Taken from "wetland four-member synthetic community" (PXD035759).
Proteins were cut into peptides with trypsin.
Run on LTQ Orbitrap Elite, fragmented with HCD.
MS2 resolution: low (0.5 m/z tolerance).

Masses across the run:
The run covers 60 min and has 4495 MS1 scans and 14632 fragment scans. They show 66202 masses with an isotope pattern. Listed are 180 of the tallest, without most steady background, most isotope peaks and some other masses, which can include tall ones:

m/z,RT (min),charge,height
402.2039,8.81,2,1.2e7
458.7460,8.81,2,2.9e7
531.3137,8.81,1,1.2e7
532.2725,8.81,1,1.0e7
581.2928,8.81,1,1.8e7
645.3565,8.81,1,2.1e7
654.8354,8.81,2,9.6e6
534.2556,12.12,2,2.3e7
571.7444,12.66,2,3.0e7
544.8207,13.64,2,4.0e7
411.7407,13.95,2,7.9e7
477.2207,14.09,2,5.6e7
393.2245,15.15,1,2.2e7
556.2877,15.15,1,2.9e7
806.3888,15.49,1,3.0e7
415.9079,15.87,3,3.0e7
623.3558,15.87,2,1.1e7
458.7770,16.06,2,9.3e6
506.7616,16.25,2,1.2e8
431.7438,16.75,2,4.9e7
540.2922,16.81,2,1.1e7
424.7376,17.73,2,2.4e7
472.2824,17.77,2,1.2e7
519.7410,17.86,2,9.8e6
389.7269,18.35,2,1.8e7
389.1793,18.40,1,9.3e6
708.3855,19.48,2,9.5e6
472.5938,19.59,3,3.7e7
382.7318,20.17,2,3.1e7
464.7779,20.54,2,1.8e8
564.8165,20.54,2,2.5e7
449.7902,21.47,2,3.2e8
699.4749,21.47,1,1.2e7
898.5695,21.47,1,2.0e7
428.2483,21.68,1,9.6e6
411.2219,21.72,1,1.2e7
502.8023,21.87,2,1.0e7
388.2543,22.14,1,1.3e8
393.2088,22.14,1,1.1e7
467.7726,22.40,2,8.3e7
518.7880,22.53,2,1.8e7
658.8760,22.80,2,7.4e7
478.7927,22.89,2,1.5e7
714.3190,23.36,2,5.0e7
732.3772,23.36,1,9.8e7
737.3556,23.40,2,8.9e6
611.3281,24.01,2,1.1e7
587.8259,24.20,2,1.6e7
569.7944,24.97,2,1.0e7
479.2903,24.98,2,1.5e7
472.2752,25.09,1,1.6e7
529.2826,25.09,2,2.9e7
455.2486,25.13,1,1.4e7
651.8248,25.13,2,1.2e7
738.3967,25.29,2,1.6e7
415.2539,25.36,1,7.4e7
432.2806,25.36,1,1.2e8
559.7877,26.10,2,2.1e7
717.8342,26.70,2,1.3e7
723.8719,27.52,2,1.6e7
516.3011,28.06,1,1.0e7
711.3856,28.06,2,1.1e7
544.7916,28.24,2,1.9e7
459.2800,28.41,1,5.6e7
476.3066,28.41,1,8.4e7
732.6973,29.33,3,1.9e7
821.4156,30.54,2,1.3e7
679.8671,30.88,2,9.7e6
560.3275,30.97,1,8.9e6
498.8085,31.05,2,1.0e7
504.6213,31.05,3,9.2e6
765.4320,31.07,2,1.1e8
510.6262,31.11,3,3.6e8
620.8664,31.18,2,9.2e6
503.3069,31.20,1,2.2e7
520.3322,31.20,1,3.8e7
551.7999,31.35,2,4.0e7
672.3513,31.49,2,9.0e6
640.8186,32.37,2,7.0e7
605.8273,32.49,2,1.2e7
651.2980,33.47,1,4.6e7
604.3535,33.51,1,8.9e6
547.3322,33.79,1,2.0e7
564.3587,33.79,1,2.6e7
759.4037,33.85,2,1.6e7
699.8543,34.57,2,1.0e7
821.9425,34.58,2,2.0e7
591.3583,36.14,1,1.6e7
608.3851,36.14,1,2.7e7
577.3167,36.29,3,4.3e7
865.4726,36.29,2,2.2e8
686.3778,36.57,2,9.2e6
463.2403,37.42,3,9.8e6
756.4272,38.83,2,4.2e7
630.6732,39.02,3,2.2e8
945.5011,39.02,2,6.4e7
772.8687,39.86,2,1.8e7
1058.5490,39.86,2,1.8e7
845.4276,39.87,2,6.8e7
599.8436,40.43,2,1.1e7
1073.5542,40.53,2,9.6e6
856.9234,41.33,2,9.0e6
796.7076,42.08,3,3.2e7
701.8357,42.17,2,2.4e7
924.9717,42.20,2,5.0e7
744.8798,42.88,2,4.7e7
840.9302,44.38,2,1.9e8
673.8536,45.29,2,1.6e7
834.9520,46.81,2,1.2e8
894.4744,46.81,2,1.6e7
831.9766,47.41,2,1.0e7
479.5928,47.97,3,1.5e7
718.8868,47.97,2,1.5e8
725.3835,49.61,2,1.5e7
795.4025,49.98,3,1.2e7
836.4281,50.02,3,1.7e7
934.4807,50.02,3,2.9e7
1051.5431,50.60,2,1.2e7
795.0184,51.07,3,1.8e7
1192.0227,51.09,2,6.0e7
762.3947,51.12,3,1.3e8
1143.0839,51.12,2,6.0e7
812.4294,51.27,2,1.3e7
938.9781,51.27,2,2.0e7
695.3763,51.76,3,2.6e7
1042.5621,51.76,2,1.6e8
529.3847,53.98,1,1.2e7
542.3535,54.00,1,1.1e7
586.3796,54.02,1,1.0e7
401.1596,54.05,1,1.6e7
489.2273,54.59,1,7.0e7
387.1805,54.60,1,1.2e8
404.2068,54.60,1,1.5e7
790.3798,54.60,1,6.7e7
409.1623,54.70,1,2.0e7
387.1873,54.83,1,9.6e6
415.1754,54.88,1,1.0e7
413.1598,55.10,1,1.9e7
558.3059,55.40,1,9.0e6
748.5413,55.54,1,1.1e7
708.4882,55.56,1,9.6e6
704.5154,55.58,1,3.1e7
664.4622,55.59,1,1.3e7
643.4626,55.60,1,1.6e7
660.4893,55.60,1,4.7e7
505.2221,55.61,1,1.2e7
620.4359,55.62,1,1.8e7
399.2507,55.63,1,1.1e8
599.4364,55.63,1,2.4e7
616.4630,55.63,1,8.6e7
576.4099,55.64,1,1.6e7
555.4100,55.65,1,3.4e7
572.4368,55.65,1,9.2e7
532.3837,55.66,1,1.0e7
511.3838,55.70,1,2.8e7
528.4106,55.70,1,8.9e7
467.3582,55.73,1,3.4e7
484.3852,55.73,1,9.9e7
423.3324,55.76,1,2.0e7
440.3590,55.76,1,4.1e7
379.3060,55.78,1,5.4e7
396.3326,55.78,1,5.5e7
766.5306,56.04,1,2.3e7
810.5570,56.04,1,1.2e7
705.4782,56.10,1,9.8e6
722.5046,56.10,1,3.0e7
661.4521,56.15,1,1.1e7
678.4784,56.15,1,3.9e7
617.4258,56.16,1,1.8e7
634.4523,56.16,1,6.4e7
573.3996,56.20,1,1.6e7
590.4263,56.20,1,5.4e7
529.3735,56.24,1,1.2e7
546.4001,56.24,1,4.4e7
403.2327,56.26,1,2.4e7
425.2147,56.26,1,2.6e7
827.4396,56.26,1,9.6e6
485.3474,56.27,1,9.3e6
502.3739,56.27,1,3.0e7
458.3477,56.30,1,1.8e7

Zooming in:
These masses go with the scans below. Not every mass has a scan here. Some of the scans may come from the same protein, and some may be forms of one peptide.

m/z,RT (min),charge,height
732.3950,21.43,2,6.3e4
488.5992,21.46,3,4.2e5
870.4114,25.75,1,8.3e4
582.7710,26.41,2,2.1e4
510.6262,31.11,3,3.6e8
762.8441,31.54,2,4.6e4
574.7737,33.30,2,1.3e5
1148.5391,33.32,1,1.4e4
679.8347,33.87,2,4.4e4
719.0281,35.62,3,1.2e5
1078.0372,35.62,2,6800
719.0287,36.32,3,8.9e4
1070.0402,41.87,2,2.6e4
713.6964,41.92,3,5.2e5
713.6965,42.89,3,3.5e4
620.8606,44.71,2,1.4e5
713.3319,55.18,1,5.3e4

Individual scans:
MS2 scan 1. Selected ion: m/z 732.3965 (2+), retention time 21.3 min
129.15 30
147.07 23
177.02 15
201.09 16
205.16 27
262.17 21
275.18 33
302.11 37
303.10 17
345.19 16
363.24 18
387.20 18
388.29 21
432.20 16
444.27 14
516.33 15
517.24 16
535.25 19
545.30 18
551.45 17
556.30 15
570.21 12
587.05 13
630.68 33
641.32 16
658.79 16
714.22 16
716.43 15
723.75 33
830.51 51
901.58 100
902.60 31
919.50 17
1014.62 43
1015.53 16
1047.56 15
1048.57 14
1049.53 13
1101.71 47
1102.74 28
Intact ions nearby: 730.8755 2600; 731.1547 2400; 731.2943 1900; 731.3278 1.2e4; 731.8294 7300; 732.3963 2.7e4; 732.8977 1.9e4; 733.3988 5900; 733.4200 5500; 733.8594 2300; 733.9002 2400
Fragment ions: 147.07 (y1) | 275.18 (y2) | 388.29 (y3) | 516.33 (y4) | 716.43 (y6) | 830.51 (y7) | 901.58 (y8) | 1014.62 (y9) | 1101.71 (y10) | 551.45 (y10++) | 630.68 (y12++) | 205.16 (b2) | 262.17 (b3) | 363.24 (b4) | 129.15 (y1-H2O) | 345.19 (b4-H2O) | 432.20 (b5-H2O) | 545.30 (b6-H2O) | 177.02 (a2) | 535.25 (a6) | 723.75 (p-H2O++) | 902.60 (y8 iso1) | 1015.53 (y9 iso1) | 1102.74 (y10 iso1)
ID: FGGTSLANAEQIKK
Estimated confidence: 99%
Other contenders: -

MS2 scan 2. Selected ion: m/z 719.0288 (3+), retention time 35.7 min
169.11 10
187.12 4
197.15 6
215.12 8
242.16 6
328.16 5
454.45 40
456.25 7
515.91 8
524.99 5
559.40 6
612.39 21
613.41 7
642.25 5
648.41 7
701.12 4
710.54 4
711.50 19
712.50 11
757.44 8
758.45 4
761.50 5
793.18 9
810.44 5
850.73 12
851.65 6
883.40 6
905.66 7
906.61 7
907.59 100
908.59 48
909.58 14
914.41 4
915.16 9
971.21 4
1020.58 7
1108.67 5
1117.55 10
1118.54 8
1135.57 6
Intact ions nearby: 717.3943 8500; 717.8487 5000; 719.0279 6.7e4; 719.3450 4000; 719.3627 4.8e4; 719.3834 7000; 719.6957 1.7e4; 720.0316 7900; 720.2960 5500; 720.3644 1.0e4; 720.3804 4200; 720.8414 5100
Fragment ions: 612.39 (y6) | 711.50 (y7) | 810.44 (y8) | 907.59 (y9) | 454.45 (y9++) | 1020.58 (y10) | 793.18 (y16++) | 850.73 (y17++) | 914.41 (y18++) | 971.21 (y19++) | 215.12 (b2) | 328.16 (b3) | 456.25 (b4) | 642.25 (b6) | 524.99 (b10++) | 1135.57 (b11) | 242.16 (y2-H2O) | 905.66 (y18-H2O++) | 197.15 (b2-H2O) | 883.40 (b9-H2O) | 515.91 (b10-H2O++) | 1117.55 (b11-H2O) | 559.40 (b11-H2O++) | 187.12 (a2) | 757.44 (b7 or y15++) | 613.41 (y6 iso1) | 712.50 (y7 iso1) | 908.59 (y9 iso1) | 1118.54 (b11-H2O iso1)
ID: VDIQDADGSM[Oxidation]SLPVVGGTHLK
Estimated confidence: 99%
Other contenders: -

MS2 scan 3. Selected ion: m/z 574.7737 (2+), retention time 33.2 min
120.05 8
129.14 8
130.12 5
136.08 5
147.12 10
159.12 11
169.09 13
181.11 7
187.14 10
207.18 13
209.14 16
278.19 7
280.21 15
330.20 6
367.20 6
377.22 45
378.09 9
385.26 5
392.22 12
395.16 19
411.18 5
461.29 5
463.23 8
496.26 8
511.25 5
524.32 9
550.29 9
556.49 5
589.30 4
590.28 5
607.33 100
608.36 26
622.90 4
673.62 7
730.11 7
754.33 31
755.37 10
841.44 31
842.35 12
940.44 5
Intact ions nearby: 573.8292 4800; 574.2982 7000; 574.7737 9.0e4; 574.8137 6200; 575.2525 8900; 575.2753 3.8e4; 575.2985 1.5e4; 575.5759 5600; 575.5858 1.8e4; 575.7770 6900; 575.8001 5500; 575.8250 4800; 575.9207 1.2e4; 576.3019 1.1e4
Fragment ions: 147.12 (y1) | 278.19 (y2) | 392.22 (y3) | 463.23 (y4) | 550.29 (y5) | 607.33 (y6) | 754.33 (y7) | 841.44 (y8) | 940.44 (y9) | 209.14 (b2) | 395.16 (b4) | 129.14 (y1-H2O) | 589.30 (y6-H2O) | 590.28 (y6-NH3) | 377.22 (b4-H2O) | 524.32 (b5-H2O) | 181.11 (a2) | 280.21 (a3) | 367.20 (a4) | 120.05 (imm F) | 608.36 (y6 iso1) | 755.37 (y7 iso1) | 842.35 (y8 iso1)
ID: [Gln->pyro-Glu]-QPVSFGSANMK
Estimated confidence: 99%
Other contenders: -

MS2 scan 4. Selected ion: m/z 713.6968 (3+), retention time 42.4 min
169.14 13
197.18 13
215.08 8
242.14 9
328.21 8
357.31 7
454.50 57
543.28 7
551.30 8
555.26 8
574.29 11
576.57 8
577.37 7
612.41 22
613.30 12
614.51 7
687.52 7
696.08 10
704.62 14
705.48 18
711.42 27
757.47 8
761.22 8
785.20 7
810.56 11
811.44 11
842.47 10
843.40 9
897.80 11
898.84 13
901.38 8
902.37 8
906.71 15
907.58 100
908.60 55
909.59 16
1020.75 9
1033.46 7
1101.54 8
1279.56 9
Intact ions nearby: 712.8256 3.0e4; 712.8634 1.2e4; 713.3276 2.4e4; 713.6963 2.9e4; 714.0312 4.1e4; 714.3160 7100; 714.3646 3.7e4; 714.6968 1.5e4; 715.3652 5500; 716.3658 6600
Relative to scan 2, this peptide measures about 16.00 Da lighter. Recurring here: scan 2's b2, b3, y6, y7, y8, y9 and y9++. Shifted by that mass, divided by the ion's charge: scan 2's y16++ to 785.20, y17++ to 842.47, y18++ to 906.71.
Fragment ions: 555.26 (y5) | 612.41 (y6) | 711.42 (y7) | 810.56 (y8) | 907.58 (y9) | 454.50 (y9++) | 785.20 (y16++) | 842.47 (y17++) | 906.71 (y18++) | 215.08 (b2) | 328.21 (b3) | 757.47 (b7) | 901.38 (b9) | 242.14 (y2-H2O) | 197.18 (b2-H2O) | 1101.54 (b11-H2O) | 551.30 (b11-H2O++) | 543.28 (a5) | 1020.75 (y20++ or y10) | 908.60 (y9 iso1)
ID: VDIQDADGSMSLPVVGGTHLK
Estimated confidence: 99%
Other contenders: -

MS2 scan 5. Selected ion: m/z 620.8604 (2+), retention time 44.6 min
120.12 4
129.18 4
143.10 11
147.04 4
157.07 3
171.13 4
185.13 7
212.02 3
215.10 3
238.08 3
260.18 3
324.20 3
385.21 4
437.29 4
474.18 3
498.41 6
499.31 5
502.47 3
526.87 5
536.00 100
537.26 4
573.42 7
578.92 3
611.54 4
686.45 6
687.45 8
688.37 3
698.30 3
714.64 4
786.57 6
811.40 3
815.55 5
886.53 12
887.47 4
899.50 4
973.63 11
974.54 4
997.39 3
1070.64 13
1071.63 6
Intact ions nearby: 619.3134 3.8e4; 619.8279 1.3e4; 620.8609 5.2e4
Fragment ions: 147.04 (y1) | 260.18 (y2) | 502.47 (y4) | 573.42 (y5) | 686.45 (y6) | 815.55 (y7) | 886.53 (y8) | 973.63 (y9) | 1070.64 (y10) | 536.00 (y10++) | 171.13 (b2) | 129.18 (y1-H2O) | 537.26 (b6-H2O) | 143.10 (a2) | 887.47 (y8 iso1) | 974.54 (y9 iso1) | 1071.63 (y10 iso1)
ID: AVPSAELAEILK
Estimated confidence: 99%
Other contenders: -

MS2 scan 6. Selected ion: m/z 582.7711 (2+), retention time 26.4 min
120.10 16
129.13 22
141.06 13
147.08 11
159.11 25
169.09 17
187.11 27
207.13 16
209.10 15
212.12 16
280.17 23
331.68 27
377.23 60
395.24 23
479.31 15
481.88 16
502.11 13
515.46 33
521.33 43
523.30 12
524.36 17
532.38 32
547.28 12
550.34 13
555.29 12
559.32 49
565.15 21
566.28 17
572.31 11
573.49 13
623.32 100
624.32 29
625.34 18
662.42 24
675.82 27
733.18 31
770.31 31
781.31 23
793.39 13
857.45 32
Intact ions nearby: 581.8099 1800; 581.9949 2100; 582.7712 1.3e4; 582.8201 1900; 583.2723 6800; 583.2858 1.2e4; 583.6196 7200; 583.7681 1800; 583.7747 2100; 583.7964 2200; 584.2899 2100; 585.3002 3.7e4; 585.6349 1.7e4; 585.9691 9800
Against scan 3, the neutral mass is about 15.99 Da heavier. The peaks in common include scan 3's b2, b4 and y1. Moved by the same mass: scan 3's y4 to 479.31, y5 to 566.28, y6 to 623.32, y7 to 770.31, y8 to 857.45.
Fragment ions: 147.08 (y1) | 479.31 (y4) | 566.28 (y5) | 623.32 (y6) | 770.31 (y7) | 857.45 (y8) | 209.10 (b2) | 395.24 (b4) | 129.13 (y1-H2O) | 377.23 (b4-H2O) | 524.36 (b5-H2O) | 280.17 (a3) | 120.10 (imm F) | 624.32 (y6 iso1)
ID: [Gln->pyro-Glu]-QPVSFGSANM[Oxidation]K
Estimated confidence: 99%
Other contenders: -

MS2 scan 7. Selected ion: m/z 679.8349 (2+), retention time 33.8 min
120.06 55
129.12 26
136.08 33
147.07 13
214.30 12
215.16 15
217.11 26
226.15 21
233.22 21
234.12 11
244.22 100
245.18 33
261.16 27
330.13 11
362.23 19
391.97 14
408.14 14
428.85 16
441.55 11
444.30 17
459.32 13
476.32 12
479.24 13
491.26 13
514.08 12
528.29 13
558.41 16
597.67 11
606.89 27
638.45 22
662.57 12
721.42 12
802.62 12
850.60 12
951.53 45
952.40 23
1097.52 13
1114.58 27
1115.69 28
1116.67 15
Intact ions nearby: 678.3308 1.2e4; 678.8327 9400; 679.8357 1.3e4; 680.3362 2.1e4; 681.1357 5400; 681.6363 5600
Fragment ions: 147.07 (y1) | 244.22 (y2) | 444.30 (y4) | 558.41 (y5) | 721.42 (y6) | 850.60 (y7) | 951.53 (y8) | 476.32 (y8++) | 1114.58 (y9) | 408.14 (b3) | 638.45 (b5) | 1115.69 (b9) | 129.12 (y1-H2O) | 226.15 (y2-H2O) | 491.26 (b4-H2O) | 217.11 (a2) | 1097.52 (b9-H2O or y9-NH3) | 136.08 (imm Y) | 952.40 (y8 iso1) | 1116.67 (b9 iso1)
ID: FPYTEYNSLPK
Estimated confidence: 99%
Other contenders: -

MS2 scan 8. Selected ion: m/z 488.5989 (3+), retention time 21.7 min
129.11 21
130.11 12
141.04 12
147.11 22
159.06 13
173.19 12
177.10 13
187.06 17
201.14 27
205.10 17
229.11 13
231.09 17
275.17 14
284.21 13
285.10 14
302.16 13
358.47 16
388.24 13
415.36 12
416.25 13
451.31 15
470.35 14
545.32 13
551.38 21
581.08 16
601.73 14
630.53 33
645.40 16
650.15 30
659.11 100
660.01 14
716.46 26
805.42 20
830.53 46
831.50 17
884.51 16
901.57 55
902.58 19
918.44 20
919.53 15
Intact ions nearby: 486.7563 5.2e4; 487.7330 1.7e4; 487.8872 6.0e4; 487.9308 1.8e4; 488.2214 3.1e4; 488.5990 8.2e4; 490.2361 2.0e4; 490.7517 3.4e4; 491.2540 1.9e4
The same neutral mass as scan 1, at another charge and at about the same time. Recurring here: that scan's y1, y2, y3, y6, y7, y8, y10++ and y12++.
Fragment ions: 147.11 (y1) | 275.17 (y2) | 388.24 (y3) | 645.40 (y5) | 716.46 (y6) | 830.53 (y7) | 901.57 (y8) | 451.31 (y8++) | 551.38 (y10++) | 601.73 (y11++) | 630.53 (y12++) | 659.11 (y13++) | 205.10 (b2) | 129.11 (y1-H2O) | 884.51 (y8-NH3) | 187.06 (b2-H2O) | 545.32 (b6-H2O) | 177.10 (a2) | 831.50 (y7 iso1) | 902.58 (y8 iso1)
ID: FGGTSLANAEQIKK
Estimated confidence: 99%
Other contenders: -

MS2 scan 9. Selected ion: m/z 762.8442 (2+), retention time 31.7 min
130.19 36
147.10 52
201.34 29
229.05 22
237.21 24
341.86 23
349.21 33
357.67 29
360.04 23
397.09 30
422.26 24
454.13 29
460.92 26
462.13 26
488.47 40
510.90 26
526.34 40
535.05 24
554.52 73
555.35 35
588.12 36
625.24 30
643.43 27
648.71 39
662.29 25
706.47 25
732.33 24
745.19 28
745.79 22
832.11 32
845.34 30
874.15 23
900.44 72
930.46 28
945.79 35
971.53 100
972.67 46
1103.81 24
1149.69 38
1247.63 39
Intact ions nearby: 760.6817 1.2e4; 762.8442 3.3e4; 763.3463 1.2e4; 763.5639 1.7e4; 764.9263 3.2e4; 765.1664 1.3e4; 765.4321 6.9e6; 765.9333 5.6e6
Fragment ions: 147.10 (y1) | 349.21 (y3) | 422.26 (y7++) | 900.44 (y8) | 971.53 (y9) | 648.71 (y12++) | 706.47 (y13++) | 229.05 (b2) | 625.24 (b6) | 341.86 (b7++) | 930.46 (b9) | 1247.63 (b12) | 201.34 (a2) | 526.34 (a5) | 972.67 (y9 iso1)
ID: LDTSHAGTFMDAMK
Estimated confidence: 99%
Other contenders: -

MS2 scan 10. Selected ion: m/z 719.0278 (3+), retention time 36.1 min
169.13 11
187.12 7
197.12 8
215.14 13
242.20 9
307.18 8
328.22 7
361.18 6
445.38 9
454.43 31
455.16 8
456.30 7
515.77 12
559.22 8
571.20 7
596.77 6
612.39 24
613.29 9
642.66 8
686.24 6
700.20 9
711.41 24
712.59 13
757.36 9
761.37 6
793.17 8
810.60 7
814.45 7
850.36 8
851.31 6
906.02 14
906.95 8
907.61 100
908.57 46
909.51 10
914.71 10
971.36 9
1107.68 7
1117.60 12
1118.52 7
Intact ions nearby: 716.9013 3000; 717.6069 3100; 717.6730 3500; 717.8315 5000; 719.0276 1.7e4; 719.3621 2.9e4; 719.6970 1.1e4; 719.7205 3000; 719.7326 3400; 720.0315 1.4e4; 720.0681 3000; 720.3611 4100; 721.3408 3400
Same precursor as scan 2 and at about the same time. The peaks in common include scan 2's y7, y8, y9, y9++, y16++, y17++, y18++ and y19++.
Fragment ions: 612.39 (y6) | 711.41 (y7) | 810.60 (y8) | 907.61 (y9) | 454.43 (y9++) | 1107.68 (y11) | 700.20 (y14++) | 793.17 (y16++) | 850.36 (y17++) | 914.71 (y18++) | 971.36 (y19++) | 686.24 (y20+++) | 215.14 (b2) | 328.22 (b3) | 456.30 (b4) | 571.20 (b5) | 757.36 (b7) | 814.45 (b8) | 242.20 (y2-H2O) | 197.12 (b2-H2O) | 515.77 (b10-H2O++) | 559.22 (b11-H2O++) | 187.12 (a2) | 613.29 (y6 iso1) | 712.59 (y7 iso1) | 908.57 (y9 iso1)
ID: VDIQDADGSM[Oxidation]SLPVVGGTHLK
Estimated confidence: 99%
Other contenders: -

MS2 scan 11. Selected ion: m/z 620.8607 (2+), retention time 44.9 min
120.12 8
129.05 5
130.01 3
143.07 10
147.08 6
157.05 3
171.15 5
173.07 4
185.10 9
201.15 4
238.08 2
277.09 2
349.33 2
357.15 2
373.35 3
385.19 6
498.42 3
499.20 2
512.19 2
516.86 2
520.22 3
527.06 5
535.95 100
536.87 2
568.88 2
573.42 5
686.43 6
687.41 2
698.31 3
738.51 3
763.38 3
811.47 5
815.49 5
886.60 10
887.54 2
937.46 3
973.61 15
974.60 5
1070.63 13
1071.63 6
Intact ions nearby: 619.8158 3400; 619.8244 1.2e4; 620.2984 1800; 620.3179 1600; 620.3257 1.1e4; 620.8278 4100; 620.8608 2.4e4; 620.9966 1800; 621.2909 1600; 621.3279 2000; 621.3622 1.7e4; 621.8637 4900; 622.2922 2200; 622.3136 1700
Same precursor as scan 5 and at about the same time. The peaks in common include that scan's y1, y5, y6, y7, y8, y9, y10 and y10++.
Fragment ions: 147.08 (y1) | 373.35 (y3) | 573.42 (y5) | 686.43 (y6) | 815.49 (y7) | 886.60 (y8) | 973.61 (y9) | 1070.63 (y10) | 535.95 (y10++) | 171.15 (b2) | 129.05 (y1-H2O) | 143.07 (a2) | 687.41 (y6 iso1) | 887.54 (y8 iso1) | 974.60 (y9 iso1) | 1071.63 (y10 iso1)
ID: AVPSAELAEILK
Estimated confidence: 99%
Other contenders: -

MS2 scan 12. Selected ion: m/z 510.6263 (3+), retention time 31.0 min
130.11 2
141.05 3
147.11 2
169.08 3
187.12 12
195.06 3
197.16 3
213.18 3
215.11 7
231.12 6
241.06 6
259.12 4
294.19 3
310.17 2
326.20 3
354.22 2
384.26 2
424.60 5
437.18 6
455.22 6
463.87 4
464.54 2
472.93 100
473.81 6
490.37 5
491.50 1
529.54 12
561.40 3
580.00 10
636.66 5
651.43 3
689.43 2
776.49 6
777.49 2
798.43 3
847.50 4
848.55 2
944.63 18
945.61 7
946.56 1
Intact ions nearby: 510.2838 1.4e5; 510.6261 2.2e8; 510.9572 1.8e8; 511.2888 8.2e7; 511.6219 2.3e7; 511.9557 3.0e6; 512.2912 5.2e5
Fragment ions: 147.11 (y1) | 294.19 (y2) | 197.16 (y3++) | 490.37 (y4) | 561.40 (y5) | 689.43 (y6) | 776.49 (y7) | 847.50 (y8) | 944.63 (y9) | 472.93 (y9++) | 529.54 (y10++) | 580.00 (y11++) | 636.66 (y12++) | 259.12 (b2) | 463.87 (y9-H2O++) | 241.06 (b2-H2O) | 455.22 (b4-H2O) | 231.12 (a2) | 491.50 (y4 iso1) | 777.49 (y7 iso1) | 848.55 (y8 iso1) | 945.61 (y9 iso1)
ID: EEITIPASKAPVFK
Estimated confidence: 90%
Other contenders: -

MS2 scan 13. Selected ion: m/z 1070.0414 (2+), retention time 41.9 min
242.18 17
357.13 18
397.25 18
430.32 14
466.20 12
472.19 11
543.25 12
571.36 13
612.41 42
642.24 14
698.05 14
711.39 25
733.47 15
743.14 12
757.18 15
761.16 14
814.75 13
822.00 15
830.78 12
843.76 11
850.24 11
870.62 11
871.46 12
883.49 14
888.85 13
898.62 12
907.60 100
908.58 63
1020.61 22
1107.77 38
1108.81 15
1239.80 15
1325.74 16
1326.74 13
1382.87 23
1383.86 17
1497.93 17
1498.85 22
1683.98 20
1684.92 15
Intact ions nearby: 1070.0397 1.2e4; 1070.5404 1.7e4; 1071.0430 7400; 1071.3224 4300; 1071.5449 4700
Same neutral mass as scan 4, at another charge. Shared peaks include scan 4's b7, y6, y7 and y9.
Fragment ions: 397.25 (y3) | 612.41 (y6) | 711.39 (y7) | 907.60 (y9) | 1020.61 (y10) | 1107.77 (y11) | 1325.74 (y13) | 1382.87 (y14) | 1497.93 (y15) | 1683.98 (y17) | 571.36 (b5) | 642.24 (b6) | 757.18 (b7) | 242.18 (y2-H2O) | 883.49 (b9-H2O) | 543.25 (a5) | 908.58 (y9 iso1) | 1108.81 (y11 iso1) | 1326.74 (y13 iso1) | 1383.86 (y14 iso1) | 1684.92 (y17 iso1)
ID: VDIQDADGSMSLPVVGGTHLK
Estimated confidence: 99%
Other contenders: -

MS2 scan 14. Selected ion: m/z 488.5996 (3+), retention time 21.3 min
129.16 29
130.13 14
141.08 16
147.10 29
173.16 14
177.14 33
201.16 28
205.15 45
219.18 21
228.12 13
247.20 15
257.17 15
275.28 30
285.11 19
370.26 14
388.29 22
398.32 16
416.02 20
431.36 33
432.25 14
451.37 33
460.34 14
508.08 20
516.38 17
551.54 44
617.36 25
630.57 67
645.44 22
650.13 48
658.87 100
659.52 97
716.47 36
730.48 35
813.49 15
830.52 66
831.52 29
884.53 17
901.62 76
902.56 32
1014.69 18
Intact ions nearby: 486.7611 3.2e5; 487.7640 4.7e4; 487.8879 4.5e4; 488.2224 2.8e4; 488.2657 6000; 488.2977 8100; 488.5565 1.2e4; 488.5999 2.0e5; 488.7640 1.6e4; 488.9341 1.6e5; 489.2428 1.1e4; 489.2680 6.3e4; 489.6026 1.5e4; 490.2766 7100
The same neutral mass as scan 1, in a different charge state and at about the same time. The peaks in common include that scan's y3, y4, y6, y7, y8, y9, y10++ and y12++.
Fragment ions: 147.10 (y1) | 275.28 (y2) | 388.29 (y3) | 516.38 (y4) | 645.44 (y5) | 716.47 (y6) | 830.52 (y7) | 416.02 (y7++) | 901.62 (y8) | 451.37 (y8++) | 1014.69 (y9) | 508.08 (y9++) | 551.54 (y10++) | 630.57 (y12++) | 658.87 (y13++) | 205.15 (b2) | 659.52 (b13++) | 129.16 (y1-H2O) | 257.17 (y2-H2O) | 370.26 (y3-H2O) | 813.49 (y7-NH3) | 884.53 (y8-NH3) | 177.14 (a2) | 831.52 (y7 iso1) | 902.56 (y8 iso1)
ID: FGGTSLANAEQIKK
Estimated confidence: 99%
Other contenders: -

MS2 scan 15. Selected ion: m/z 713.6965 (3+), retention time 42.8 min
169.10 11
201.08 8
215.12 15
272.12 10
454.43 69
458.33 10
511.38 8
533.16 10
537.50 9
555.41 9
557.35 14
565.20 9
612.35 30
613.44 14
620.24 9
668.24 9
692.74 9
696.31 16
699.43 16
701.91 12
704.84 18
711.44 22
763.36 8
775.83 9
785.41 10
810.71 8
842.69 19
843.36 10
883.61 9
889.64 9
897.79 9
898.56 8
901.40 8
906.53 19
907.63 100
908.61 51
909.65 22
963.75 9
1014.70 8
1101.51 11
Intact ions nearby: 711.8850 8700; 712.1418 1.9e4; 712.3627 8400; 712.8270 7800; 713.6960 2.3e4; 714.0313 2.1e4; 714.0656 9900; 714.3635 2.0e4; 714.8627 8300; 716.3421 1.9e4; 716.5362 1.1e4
Same neutral mass as scan 13, at another charge. Shared peaks include scan 13's y6, y7 and y9.
Fragment ions: 555.41 (y5) | 612.35 (y6) | 711.44 (y7) | 810.71 (y8) | 907.63 (y9) | 454.43 (y9++) | 620.24 (y12++) | 842.69 (y17++) | 906.53 (y18++) | 215.12 (b2) | 901.40 (b9) | 889.64 (y9-H2O) | 1101.51 (b11-H2O) | 613.44 (y6 iso1) | 908.61 (y9 iso1)
ID: VDIQDADGSMSLPVVGGTHLK
Estimated confidence: 90%
Other contenders: -

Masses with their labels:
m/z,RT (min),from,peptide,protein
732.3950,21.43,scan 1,FGGTSLANAEQIKK,Aspartokinase (B8I6L8)
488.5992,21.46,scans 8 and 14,FGGTSLANAEQIKK,Aspartokinase (B8I6L8)
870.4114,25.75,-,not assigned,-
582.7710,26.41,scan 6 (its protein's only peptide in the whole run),[Gln->pyro-Glu]-QPVSFGSANM[Oxidation]K,cellulase (B8I7V8) (rests on one peptide)
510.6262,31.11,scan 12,EEITIPASKAPVFK,Histone family protein DNA-binding protein (B8I5L8)
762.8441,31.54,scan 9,LDTSHAGTFMDAMK,Aspartokinase (B8I6L8)
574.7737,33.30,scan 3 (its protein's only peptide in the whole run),[Gln->pyro-Glu]-QPVSFGSANMK,cellulase (B8I7V8) (rests on one peptide)
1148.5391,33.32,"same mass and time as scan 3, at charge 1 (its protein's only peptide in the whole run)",[Gln->pyro-Glu]-QPVSFGSANMK,cellulase (B8I7V8) (rests on one peptide)
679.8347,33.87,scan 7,FPYTEYNSLPK,Sulfatase (B8I5T9)
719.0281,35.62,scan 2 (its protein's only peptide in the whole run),VDIQDADGSM[Oxidation]SLPVVGGTHLK,DUF362 domain-containing protein (B8I8P5) (rests on one peptide)
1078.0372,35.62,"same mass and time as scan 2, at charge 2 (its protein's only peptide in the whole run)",VDIQDADGSM[Oxidation]SLPVVGGTHLK,DUF362 domain-containing protein (B8I8P5) (rests on one peptide)
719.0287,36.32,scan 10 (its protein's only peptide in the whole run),VDIQDADGSM[Oxidation]SLPVVGGTHLK,DUF362 domain-containing protein (B8I8P5) (rests on one peptide)
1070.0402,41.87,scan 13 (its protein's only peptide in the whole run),VDIQDADGSMSLPVVGGTHLK,DUF362 domain-containing protein (B8I8P5) (rests on one peptide)
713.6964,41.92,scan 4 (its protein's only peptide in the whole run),VDIQDADGSMSLPVVGGTHLK,DUF362 domain-containing protein (B8I8P5) (rests on one peptide)
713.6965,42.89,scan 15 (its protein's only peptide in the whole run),VDIQDADGSMSLPVVGGTHLK,DUF362 domain-containing protein (B8I8P5) (rests on one peptide)
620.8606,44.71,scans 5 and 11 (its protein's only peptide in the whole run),AVPSAELAEILK,tetrahydrofolate synthase (B8I1X5) (rests on one peptide)
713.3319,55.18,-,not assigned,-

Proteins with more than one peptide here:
- Scans 1, 8, 9 and 14: 2 peptides of Aspartokinase (Ccel_0528, B8I6L8). These scans cover residues 6-19 and 103-116 of its 454 residues.